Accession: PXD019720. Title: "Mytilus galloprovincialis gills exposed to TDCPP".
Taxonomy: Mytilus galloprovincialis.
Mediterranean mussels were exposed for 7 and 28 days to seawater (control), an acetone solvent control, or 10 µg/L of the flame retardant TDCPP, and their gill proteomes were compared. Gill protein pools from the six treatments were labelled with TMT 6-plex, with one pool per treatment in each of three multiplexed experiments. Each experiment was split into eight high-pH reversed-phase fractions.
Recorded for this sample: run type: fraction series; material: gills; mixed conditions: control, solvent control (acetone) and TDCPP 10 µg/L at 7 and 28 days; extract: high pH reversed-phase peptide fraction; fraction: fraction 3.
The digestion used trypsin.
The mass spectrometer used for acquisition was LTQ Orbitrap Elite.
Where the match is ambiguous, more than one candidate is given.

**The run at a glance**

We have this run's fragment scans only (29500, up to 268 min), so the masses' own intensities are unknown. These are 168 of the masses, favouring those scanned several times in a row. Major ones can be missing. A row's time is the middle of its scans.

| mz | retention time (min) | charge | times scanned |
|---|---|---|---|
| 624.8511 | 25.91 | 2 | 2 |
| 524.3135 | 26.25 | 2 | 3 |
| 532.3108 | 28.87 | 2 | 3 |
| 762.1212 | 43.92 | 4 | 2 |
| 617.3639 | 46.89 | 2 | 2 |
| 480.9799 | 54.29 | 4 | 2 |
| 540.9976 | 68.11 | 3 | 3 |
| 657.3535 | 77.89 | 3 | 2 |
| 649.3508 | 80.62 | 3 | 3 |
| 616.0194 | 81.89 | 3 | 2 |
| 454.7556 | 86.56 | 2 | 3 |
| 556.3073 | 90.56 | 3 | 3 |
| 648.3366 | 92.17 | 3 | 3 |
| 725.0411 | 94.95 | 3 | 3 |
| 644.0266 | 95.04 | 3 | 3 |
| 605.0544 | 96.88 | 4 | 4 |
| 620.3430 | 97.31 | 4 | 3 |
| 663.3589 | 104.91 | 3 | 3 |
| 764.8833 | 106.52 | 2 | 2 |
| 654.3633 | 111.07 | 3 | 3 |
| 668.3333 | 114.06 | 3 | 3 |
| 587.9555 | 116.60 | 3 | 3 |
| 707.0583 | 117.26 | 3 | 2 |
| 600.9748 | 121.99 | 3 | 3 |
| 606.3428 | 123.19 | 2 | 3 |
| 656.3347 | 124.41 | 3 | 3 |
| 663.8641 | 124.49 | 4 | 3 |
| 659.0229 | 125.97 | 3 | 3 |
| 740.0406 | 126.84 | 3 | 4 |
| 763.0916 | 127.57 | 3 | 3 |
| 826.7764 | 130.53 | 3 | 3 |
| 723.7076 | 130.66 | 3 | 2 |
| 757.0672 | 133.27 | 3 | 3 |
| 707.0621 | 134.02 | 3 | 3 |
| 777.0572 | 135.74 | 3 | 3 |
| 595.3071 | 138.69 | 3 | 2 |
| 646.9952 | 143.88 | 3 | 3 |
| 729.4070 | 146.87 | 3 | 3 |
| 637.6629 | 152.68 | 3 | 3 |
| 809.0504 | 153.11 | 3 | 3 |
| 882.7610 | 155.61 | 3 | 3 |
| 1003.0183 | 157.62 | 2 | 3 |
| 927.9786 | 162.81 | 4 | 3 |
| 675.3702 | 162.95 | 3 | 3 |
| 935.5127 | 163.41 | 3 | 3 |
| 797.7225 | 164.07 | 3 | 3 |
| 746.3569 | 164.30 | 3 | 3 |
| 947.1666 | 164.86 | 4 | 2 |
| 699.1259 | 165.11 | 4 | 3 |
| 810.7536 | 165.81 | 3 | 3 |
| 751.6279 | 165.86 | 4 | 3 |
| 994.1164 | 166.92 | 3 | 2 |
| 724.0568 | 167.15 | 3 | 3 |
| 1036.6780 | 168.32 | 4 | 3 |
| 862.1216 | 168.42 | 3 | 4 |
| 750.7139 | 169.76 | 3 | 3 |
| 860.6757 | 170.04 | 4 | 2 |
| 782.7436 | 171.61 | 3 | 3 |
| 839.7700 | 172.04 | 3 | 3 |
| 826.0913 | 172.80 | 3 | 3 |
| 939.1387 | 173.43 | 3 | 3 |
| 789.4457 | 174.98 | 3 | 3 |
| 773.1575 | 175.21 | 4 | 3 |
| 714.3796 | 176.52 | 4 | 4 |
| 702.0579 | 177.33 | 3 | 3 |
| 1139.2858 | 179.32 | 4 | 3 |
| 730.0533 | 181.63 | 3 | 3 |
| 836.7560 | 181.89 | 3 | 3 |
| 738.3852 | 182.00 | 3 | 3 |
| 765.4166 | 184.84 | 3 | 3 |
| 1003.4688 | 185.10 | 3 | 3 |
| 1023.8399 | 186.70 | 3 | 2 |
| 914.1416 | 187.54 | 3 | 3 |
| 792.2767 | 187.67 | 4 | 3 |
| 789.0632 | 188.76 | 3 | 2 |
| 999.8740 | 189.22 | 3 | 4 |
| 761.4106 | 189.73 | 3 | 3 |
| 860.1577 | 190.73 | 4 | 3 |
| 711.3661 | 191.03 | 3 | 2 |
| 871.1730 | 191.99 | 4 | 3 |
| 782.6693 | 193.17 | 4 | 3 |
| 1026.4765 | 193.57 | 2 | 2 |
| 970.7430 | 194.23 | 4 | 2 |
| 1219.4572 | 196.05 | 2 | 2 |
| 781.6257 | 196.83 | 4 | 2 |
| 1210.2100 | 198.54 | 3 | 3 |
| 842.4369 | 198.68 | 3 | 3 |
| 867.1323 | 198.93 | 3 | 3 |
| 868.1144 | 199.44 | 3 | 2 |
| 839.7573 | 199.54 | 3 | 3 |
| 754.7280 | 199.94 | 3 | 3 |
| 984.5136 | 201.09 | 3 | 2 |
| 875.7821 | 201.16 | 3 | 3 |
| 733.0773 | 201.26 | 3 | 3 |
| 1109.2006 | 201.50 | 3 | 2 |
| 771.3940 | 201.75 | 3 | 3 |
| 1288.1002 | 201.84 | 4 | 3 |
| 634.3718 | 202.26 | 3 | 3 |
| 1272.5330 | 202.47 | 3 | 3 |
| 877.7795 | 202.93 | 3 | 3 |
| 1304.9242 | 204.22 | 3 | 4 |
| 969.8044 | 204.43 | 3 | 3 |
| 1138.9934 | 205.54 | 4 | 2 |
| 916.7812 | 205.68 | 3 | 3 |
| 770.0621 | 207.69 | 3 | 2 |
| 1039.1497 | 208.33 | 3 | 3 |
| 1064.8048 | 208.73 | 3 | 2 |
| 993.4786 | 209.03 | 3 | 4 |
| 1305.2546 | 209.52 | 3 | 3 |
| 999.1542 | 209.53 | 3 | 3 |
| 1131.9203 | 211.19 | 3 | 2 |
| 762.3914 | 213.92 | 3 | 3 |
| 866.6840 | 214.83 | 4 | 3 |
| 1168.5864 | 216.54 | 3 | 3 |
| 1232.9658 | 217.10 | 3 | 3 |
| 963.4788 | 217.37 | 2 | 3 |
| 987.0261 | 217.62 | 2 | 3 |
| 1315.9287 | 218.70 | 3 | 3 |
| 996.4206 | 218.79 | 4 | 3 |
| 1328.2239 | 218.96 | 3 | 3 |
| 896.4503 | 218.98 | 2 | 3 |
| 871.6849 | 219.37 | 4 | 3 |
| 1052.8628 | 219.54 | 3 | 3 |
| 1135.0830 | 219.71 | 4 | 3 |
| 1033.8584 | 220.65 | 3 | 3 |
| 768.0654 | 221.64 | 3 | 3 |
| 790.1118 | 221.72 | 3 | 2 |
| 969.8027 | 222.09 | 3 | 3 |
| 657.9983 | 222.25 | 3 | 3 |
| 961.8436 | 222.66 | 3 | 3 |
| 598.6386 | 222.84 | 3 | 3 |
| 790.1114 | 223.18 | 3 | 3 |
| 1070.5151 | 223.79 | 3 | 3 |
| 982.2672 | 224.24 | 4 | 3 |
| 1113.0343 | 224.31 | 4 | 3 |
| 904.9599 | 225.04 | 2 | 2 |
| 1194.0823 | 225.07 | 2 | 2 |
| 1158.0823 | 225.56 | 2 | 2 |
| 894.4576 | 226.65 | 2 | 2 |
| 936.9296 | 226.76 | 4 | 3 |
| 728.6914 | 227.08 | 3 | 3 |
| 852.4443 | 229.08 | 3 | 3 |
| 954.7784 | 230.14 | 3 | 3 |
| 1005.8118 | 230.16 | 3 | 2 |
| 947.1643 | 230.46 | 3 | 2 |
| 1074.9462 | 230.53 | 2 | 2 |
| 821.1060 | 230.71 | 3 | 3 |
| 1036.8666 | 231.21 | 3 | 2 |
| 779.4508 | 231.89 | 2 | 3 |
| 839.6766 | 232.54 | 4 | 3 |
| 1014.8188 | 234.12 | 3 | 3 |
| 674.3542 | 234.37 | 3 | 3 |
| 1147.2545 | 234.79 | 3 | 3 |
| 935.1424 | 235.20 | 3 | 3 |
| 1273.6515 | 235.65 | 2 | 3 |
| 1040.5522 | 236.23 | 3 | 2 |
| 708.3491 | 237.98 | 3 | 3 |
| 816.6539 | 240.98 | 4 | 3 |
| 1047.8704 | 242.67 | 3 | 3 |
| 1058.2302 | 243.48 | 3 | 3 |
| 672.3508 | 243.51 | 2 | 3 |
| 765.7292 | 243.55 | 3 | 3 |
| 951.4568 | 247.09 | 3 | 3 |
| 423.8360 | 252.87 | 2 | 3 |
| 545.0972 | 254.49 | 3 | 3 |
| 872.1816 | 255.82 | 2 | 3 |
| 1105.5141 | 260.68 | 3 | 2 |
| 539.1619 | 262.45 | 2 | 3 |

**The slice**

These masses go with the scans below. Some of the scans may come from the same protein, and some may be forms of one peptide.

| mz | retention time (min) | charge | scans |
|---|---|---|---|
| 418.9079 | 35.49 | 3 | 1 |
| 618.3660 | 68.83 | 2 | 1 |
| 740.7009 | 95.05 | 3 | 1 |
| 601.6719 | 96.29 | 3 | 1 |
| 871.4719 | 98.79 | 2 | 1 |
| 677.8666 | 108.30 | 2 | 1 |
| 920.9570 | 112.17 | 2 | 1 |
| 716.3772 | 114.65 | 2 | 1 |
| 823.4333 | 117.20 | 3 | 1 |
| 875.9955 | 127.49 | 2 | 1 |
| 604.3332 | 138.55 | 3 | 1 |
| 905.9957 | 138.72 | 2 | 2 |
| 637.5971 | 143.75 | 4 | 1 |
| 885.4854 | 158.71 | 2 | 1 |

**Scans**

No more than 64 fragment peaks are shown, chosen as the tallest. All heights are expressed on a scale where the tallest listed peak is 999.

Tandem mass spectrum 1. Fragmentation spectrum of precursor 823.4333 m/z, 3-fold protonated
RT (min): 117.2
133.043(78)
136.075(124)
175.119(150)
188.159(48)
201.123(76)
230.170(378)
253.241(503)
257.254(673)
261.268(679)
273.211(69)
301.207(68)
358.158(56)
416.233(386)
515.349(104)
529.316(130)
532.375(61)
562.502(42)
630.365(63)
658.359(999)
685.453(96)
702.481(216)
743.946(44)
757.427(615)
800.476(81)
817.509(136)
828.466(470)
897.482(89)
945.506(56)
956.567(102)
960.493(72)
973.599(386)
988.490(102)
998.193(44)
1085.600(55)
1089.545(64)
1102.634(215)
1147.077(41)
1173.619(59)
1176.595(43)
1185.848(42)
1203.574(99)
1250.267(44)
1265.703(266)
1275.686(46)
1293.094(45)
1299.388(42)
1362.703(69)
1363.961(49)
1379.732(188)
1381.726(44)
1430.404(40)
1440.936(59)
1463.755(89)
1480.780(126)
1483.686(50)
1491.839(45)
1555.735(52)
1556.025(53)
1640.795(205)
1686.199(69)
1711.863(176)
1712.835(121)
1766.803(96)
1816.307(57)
Best hit: [+229.1629]-ADIEVAC[+57.0215]TNYEGVDAVK[+229.1629]R - near certain
Assignments:
133.043 imm C(cam)
136.075 imm Y
175.119 y1
230.170 tag ion
273.211 a1
301.207 b1
358.158 internal-DIE
416.233 b2
515.349 y2-NH3
529.316 b3
532.375 y2
630.365 a4
658.359 b4
685.453 y4-NH3
702.481 y4
757.427 b5
800.476 y5-NH3
817.509 y5
828.466 b6
956.567 y7-NH3
960.493 a7
973.599 y7
988.490 b7
1085.600 y8-NH3
1089.545 b8
1102.634 y8
1203.574 b9
1265.703 y9
1362.703 y10-NH3
1379.732 y10
1463.755 y11-NH3
1480.780 y11
1711.863 y13
1766.803 b14

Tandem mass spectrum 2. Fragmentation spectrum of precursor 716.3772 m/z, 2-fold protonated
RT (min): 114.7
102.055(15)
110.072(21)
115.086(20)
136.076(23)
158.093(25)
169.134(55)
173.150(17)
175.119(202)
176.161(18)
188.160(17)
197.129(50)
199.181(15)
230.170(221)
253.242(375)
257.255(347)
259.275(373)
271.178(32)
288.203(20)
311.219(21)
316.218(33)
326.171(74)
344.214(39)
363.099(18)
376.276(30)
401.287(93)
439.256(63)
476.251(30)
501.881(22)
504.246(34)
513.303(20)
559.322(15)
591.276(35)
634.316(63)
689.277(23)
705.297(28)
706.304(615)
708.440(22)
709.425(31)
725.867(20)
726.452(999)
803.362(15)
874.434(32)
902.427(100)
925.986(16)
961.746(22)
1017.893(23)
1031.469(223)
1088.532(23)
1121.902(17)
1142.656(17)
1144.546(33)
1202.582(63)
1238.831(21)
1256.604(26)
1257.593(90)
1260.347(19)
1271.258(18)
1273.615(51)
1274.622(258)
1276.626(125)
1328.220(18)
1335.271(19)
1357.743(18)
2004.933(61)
Best hit: [+229.1629]-NC[+57.0215]SDPVELLR - near certain
Assignments:
102.055 imm E
158.093 y1-NH3
169.134 internal-PV-CO
175.119 y1
197.129 internal-PV
230.170 tag ion
271.178 y2-NH3
288.203 y2
316.218 a1
326.171 internal-PVE
344.214 b1
363.099 internal-C[+57.0215]SD
401.287 y3
439.256 internal-PVEL
476.251 a2
504.246 b2
513.303 y4-NH3
591.276 b3
689.277 b4-NH3
706.304 b4
708.440 y6-H2O
709.425 y6-NH3
726.452 y6
803.362 b5
874.434 a6
902.427 b6
1031.469 b7
1088.532 y9
1144.546 b8

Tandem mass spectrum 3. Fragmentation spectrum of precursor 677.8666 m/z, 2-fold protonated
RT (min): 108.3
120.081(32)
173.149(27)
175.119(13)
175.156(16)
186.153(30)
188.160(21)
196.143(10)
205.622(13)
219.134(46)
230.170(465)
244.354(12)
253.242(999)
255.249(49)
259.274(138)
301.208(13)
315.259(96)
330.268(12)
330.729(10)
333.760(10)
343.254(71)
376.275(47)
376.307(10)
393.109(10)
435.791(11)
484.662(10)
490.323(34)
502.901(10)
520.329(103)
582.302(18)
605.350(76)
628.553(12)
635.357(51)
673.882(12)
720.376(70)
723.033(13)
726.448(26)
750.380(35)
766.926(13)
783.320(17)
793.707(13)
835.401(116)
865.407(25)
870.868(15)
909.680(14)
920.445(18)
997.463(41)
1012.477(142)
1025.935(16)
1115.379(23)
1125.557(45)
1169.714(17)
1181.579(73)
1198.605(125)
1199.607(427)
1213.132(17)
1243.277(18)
Best hit: [+229.1629]-IFDDDGSK[+229.1629] - near certain
Assignments:
120.081 imm F
230.170 tag ion
315.259 a1
343.254 b1
376.275 y1
490.323 b2
520.329 y3
605.350 b3
635.357 y4
720.376 b4
750.380 y5
835.401 b5
865.407 y6
1012.477 y7

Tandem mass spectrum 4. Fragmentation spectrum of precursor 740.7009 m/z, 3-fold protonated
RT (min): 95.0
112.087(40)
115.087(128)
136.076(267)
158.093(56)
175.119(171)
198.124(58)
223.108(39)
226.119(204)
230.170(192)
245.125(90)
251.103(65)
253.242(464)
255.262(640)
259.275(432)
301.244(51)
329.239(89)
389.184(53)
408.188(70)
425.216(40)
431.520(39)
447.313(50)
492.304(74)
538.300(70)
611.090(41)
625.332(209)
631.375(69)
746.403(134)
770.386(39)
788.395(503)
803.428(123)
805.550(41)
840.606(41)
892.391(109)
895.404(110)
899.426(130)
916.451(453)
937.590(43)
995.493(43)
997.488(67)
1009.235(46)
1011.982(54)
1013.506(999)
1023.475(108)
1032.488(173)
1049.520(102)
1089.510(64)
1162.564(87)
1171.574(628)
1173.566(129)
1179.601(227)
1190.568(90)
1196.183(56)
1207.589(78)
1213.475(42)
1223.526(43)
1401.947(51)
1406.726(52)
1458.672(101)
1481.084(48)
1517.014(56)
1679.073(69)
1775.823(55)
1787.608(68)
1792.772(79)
Best hit: [+229.1629]-VYRDGNDGTPQYSLYSR - near certain
Assignments:
112.087 imm R-NH3
136.076 imm Y
158.093 y1-NH3
175.119 y1
198.124 internal-PQ-CO
223.108 internal-YS-CO
226.119 internal-PQ
230.170 tag ion
245.125 y2-NH3
251.103 internal-YS
301.244 a1
329.239 b1
389.184 internal-PQY
408.188 y3-NH3
425.216 y3
492.304 b2
538.300 y4
625.332 y5
631.375 b3-NH3
746.403 b4-NH3
770.386 y6-H2O
788.395 y6
803.428 b5-NH3
899.426 y7-NH3
916.451 y7
995.493 y8-H2O
1013.506 y8
1032.488 b7-NH3
1049.520 b7
1089.510 b8-NH3
1171.574 y10
1179.601 a9
1190.568 b9-NH3
1207.589 b9

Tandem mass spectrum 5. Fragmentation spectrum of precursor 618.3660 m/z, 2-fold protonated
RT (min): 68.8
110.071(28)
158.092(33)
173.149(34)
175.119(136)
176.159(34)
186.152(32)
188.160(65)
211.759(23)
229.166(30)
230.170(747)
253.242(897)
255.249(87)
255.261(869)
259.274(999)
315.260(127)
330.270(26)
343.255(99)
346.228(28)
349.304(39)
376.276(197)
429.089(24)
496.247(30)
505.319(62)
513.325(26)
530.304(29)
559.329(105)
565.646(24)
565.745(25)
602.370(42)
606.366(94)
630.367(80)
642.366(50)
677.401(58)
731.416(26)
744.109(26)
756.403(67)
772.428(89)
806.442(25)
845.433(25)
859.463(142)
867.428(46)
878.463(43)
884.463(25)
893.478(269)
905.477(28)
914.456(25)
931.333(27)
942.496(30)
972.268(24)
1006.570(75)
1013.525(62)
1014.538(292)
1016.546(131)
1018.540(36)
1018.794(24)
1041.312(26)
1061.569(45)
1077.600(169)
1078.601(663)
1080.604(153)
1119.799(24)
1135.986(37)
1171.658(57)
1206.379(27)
Best hit: [+229.1629]-ISEATEK[+229.1629] - very likely
Assignments:
230.170 tag ion
315.260 a1
343.255 b1
376.276 y1
505.319 y2
559.329 b3
602.370 a4
606.366 y3
630.367 b4
677.401 y4
731.416 b5
806.442 y5
893.478 y6

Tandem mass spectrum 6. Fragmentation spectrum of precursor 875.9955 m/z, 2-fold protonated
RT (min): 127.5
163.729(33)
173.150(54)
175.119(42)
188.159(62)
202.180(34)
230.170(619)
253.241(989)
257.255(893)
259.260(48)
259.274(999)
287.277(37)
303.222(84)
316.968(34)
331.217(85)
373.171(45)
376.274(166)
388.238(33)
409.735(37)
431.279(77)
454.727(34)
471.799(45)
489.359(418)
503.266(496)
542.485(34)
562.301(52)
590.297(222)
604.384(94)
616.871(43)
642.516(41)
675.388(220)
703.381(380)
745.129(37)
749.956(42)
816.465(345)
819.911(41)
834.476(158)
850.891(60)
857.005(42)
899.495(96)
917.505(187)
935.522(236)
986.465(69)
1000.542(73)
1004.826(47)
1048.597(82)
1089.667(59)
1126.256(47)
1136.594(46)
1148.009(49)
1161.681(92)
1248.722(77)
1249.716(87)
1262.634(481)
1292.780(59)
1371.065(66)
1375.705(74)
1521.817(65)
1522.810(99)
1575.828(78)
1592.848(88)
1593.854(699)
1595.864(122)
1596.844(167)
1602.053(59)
Best hit: [+229.1629]-TGDSLITTEDLK[+229.1629] - near certain
Assignments:
230.170 tag ion
303.222 a1
331.217 b1
373.171 internal-GDSL
376.274 y1
388.238 b2
489.359 y2
503.266 b3
562.301 a4
590.297 b4
604.384 y3
675.388 a5
703.381 b5
816.465 b6
834.476 y5
899.495 b7-H2O
917.505 b7
935.522 y6
1000.542 b8-H2O
1048.597 y7
1161.681 y8
1248.722 y9
1249.716 y9 M+1
1262.634 b10
1375.705 b11

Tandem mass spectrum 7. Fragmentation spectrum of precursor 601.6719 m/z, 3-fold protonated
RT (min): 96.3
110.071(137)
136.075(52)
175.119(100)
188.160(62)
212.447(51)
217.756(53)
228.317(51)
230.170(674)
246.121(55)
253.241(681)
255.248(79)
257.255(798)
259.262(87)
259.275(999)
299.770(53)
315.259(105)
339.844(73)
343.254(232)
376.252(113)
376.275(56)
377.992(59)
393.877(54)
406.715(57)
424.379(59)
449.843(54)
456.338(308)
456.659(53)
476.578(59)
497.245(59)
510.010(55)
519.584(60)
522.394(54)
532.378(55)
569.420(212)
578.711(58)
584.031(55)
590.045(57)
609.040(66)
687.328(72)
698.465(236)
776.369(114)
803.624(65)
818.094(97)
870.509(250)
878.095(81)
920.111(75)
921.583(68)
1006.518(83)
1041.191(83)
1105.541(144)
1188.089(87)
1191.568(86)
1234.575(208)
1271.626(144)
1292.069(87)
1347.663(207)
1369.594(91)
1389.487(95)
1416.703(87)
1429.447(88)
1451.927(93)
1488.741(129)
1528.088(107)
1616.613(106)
Best hit: [+229.1629]-LLIEGDGGGDDK[+229.1629]R - near certain
Assignments:
175.119 y1
230.170 tag ion
315.259 a1
343.254 b1
456.338 b2
532.378 y2
569.420 b3
698.465 b4
870.509 b6
1105.541 y9
1234.575 y10
1271.626 b11
1347.663 y11

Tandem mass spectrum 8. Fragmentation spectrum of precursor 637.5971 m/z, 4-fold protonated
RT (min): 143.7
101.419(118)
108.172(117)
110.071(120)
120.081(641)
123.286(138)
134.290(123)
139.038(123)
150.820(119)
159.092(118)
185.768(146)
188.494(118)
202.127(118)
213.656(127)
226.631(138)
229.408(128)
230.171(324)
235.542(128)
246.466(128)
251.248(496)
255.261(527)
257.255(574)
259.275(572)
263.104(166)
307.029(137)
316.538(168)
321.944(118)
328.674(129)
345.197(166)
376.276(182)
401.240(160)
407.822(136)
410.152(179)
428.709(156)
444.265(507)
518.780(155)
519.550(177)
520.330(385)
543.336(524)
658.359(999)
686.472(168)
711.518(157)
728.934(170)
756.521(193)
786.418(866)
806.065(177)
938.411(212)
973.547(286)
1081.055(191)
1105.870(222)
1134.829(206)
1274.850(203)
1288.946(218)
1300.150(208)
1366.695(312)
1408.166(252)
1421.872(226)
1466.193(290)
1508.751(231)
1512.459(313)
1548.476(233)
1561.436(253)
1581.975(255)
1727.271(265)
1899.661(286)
Best hit: [+229.1629]-DVVDQAFDALDK[+229.1629]DHSGK[+229.1629] - very likely
Assignments:
110.071 imm H
120.081 imm F
230.171 tag ion
345.197 b1
376.276 y1
444.265 b2
520.330 y3
543.336 b3
658.359 b4
786.418 b5

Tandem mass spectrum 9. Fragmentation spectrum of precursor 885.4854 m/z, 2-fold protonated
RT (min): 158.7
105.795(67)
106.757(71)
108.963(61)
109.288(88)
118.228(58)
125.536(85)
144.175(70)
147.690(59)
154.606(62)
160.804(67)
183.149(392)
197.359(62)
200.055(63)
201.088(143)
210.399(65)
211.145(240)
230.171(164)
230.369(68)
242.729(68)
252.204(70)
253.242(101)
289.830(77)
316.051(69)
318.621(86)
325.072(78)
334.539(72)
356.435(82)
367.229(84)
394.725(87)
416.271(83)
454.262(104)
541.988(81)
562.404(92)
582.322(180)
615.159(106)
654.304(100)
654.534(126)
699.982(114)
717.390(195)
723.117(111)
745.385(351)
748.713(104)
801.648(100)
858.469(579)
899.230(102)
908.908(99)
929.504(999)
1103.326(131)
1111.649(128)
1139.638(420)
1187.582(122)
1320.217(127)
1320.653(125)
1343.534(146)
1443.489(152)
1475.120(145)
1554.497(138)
Best hit: [+229.1629]-HSQYLAPLIIAEAD - near certain
Assignments:
230.171 tag ion
367.229 b1
454.262 b2
582.322 b3
717.390 a4
745.385 b4
858.469 b5
929.504 b6
1111.649 a8
1139.638 b8

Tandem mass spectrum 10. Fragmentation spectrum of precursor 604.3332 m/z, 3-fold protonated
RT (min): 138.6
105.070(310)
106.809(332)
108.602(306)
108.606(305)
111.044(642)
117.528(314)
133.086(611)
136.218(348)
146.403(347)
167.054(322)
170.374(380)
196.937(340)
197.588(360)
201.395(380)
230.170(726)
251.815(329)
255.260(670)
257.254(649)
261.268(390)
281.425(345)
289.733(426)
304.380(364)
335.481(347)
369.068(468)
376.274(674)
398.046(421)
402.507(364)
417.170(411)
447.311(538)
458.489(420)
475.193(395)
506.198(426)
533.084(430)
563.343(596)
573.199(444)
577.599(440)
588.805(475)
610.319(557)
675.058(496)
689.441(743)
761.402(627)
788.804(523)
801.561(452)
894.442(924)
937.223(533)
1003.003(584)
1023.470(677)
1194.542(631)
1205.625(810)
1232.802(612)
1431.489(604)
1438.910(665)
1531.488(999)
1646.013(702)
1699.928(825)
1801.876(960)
Best hit: [+229.1629]-FVSDTDEVELAK[+229.1629] - near certain
Assignments:
230.170 tag ion
376.274 y1
447.311 y2
563.343 b3
689.441 y4
761.402 b5-H2O
894.442 b6
1023.470 b7

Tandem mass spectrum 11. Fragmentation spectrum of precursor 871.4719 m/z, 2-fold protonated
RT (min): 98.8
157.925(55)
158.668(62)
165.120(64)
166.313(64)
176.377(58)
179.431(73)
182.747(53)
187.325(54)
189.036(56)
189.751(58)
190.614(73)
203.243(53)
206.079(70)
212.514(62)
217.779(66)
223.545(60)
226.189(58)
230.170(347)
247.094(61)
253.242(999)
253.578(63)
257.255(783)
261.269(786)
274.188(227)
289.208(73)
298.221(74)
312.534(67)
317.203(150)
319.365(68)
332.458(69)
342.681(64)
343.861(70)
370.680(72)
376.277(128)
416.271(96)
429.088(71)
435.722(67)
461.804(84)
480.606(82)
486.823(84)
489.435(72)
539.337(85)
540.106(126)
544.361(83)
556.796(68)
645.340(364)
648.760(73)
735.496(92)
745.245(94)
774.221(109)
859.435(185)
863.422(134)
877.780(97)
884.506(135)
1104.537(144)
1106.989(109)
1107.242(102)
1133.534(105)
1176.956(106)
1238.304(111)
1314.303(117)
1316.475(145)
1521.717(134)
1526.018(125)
Best hit: [+229.1629]-SVNDVDGTSVYK[+229.1629] - very likely
Assignments:
230.170 tag ion
289.208 a1
317.203 b1
376.277 y1
416.271 b2
539.337 y2
645.340 b4
859.435 b6
1104.537 b9

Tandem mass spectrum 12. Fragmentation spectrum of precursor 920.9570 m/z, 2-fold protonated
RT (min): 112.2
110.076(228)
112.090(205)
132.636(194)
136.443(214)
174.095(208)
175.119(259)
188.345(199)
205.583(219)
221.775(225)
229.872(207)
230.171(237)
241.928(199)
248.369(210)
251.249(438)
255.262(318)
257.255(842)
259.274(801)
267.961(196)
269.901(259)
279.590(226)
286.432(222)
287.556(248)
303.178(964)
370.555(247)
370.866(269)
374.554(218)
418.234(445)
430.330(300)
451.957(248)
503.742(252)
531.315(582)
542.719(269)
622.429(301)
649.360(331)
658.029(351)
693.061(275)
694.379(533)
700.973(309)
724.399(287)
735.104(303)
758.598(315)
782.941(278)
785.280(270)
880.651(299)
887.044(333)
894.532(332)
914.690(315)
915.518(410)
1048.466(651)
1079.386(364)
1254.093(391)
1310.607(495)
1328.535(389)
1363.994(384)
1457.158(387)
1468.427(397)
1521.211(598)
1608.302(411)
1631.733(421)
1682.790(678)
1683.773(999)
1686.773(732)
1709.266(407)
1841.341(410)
Best hit: [+229.1629]-GMLYVGSGVSGGEDGAR - very likely
Assignments:
175.119 y1
230.171 tag ion
303.178 y3
418.234 b2
531.315 b3
694.379 b4
1048.466 y12
1310.607 y14

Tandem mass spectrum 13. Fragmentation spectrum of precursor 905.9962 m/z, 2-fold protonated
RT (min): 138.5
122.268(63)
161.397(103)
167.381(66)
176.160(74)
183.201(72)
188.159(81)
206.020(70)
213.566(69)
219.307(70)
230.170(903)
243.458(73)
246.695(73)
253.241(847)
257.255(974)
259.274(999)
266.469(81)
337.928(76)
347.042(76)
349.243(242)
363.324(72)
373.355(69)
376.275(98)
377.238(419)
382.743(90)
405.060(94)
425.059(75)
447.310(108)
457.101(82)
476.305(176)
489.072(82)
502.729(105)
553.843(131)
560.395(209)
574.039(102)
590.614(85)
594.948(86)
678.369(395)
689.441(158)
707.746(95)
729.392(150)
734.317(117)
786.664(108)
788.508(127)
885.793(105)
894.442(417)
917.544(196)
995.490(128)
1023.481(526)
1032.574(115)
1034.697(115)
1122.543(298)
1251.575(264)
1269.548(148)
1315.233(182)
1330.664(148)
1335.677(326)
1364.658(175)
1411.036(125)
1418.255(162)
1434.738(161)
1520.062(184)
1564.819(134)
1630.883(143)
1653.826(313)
The same neutral mass as scan 10, in a different charge state and at about the same time. Shared peaks include that scan's b6, b7, y1, y2 and y4.
Best hit: [+229.1629]-FVSDTDEVELAK[+229.1629] - near certain
Assignments:
230.170 tag ion
349.243 a1
376.275 y1
377.238 b1
447.310 y2
476.305 b2
560.395 y3
678.369 b4
689.441 y4
788.508 y5
894.442 b6
917.544 y6
995.490 a7
1023.481 b7
1032.574 y7
1122.543 b8
1251.575 b9
1335.677 y10
1364.658 b10
1434.738 y11

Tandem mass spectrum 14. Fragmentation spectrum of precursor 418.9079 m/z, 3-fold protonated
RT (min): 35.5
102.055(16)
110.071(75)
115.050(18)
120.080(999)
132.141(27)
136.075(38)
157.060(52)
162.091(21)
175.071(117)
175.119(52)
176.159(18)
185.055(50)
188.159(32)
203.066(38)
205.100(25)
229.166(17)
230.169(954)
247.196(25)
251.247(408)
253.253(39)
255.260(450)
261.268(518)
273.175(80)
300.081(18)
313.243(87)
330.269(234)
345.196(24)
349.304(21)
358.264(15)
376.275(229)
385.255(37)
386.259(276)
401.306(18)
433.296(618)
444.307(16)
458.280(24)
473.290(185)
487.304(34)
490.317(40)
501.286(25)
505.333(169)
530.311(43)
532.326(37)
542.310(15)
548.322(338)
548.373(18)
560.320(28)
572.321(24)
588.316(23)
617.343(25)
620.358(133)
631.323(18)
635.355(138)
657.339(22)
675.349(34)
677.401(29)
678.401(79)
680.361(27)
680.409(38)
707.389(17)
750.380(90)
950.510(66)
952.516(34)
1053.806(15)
Best hit: FK[+229.1629]DSDGK[+229.1629] - near certain
Assignments:
120.080 imm F
230.169 tag ion
345.196 b4-H2O^2
358.264 y1-H2O
376.275 y1
433.296 y2
505.333 b2
530.311 y3-H2O
542.310 internal-K[+229.1629]DS-H2O
548.322 y3
560.320 internal-K[+229.1629]DS
617.343 y4-H2O
620.358 b3
635.355 y4
675.349 internal-K[+229.1629]DSD
707.389 b4
750.380 y5

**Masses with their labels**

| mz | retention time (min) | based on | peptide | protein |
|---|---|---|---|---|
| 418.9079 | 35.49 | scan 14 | FK[+229.1629]DSDGK[+229.1629] | 6-phosphogluconate dehydrogenase, decarboxylating (A0A8B6H4C2) |
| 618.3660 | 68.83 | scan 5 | [+229.1629]-ISEATEK[+229.1629] | THO complex subunit 7 (A0A8B6G9T6) |
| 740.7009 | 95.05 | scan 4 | [+229.1629]-VYRDGNDGTPQYSLYSR | Outer dense fiber protein 3 (A0A8B6DJ12) |
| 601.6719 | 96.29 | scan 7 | [+229.1629]-LLIEGDGGGDDK[+229.1629]R | THO complex subunit 7 (A0A8B6G9T6) |
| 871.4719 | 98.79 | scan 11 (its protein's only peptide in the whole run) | [+229.1629]-SVNDVDGTSVYK[+229.1629] | Prenylcysteine oxidase / farnesylcysteine lyase (A0A8B6ET55) (rests on one peptide) |
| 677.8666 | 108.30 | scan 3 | [+229.1629]-IFDDDGSK[+229.1629] | a variant or close relative of EF-hand domain-containing protein (A0A3R5Q145) |
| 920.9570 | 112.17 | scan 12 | [+229.1629]-GMLYVGSGVSGGEDGAR | 6-phosphogluconate dehydrogenase, decarboxylating (A0A8B6H4C2) |
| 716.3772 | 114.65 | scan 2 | [+229.1629]-NC[+57.0215]SDPVELLR | EF-hand domain-containing protein (A0A3R5Q145) |
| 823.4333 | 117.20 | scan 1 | [+229.1629]-ADIEVAC[+57.0215]TNYEGVDAVK[+229.1629]R | Eukaryotic translation initiation factor 2 subunit 1 (A0A8B6DKW8) |
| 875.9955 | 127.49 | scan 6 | [+229.1629]-TGDSLITTEDLK[+229.1629] | EF-hand domain-containing protein (A0A3R5Q145) |
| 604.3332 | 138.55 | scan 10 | [+229.1629]-FVSDTDEVELAK[+229.1629] | Eukaryotic translation initiation factor 2 subunit 1 (A0A8B6DKW8) |
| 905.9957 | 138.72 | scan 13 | [+229.1629]-FVSDTDEVELAK[+229.1629] | Eukaryotic translation initiation factor 2 subunit 1 (A0A8B6DKW8) |
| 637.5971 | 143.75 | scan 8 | [+229.1629]-DVVDQAFDALDK[+229.1629]DHSGK[+229.1629] | EF-hand domain-containing protein (A0A3R5Q145) |
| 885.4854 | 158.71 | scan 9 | [+229.1629]-HSQYLAPLIIAEAD | a variant or close relative of Outer dense fiber protein 3 (A0A8B6DJ12) |

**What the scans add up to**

- Scans 1, 10 and 13: 2 peptides of Eukaryotic translation initiation factor 2 subunit 1 (MGAL_10B055447, A0A8B6DKW8). These scans cover residues 210-227 and 294-305 of its 346 residues.
- Scans 2, 3, 6 and 8: 4 peptides of EF-hand domain-containing protein (AM593_08310, A0A3R5Q145) or of its close relatives.
- Scans 4 and 9: 2 peptides of Outer dense fiber protein 3 (MGAL_10B080979, A0A8B6DJ12) or of its close relatives.
- Scans 5 and 7: 2 peptides of THO complex subunit 7 (MGAL_10B079470, A0A8B6G9T6). These scans cover residues 13-25 and 92-98 of its 197 residues.
- Scans 12 and 14: 2 peptides of 6-phosphogluconate dehydrogenase, decarboxylating (MGAL_10B021916, A0A8B6H4C2). These scans cover residues 167-183 and 288-294 of its 529 residues.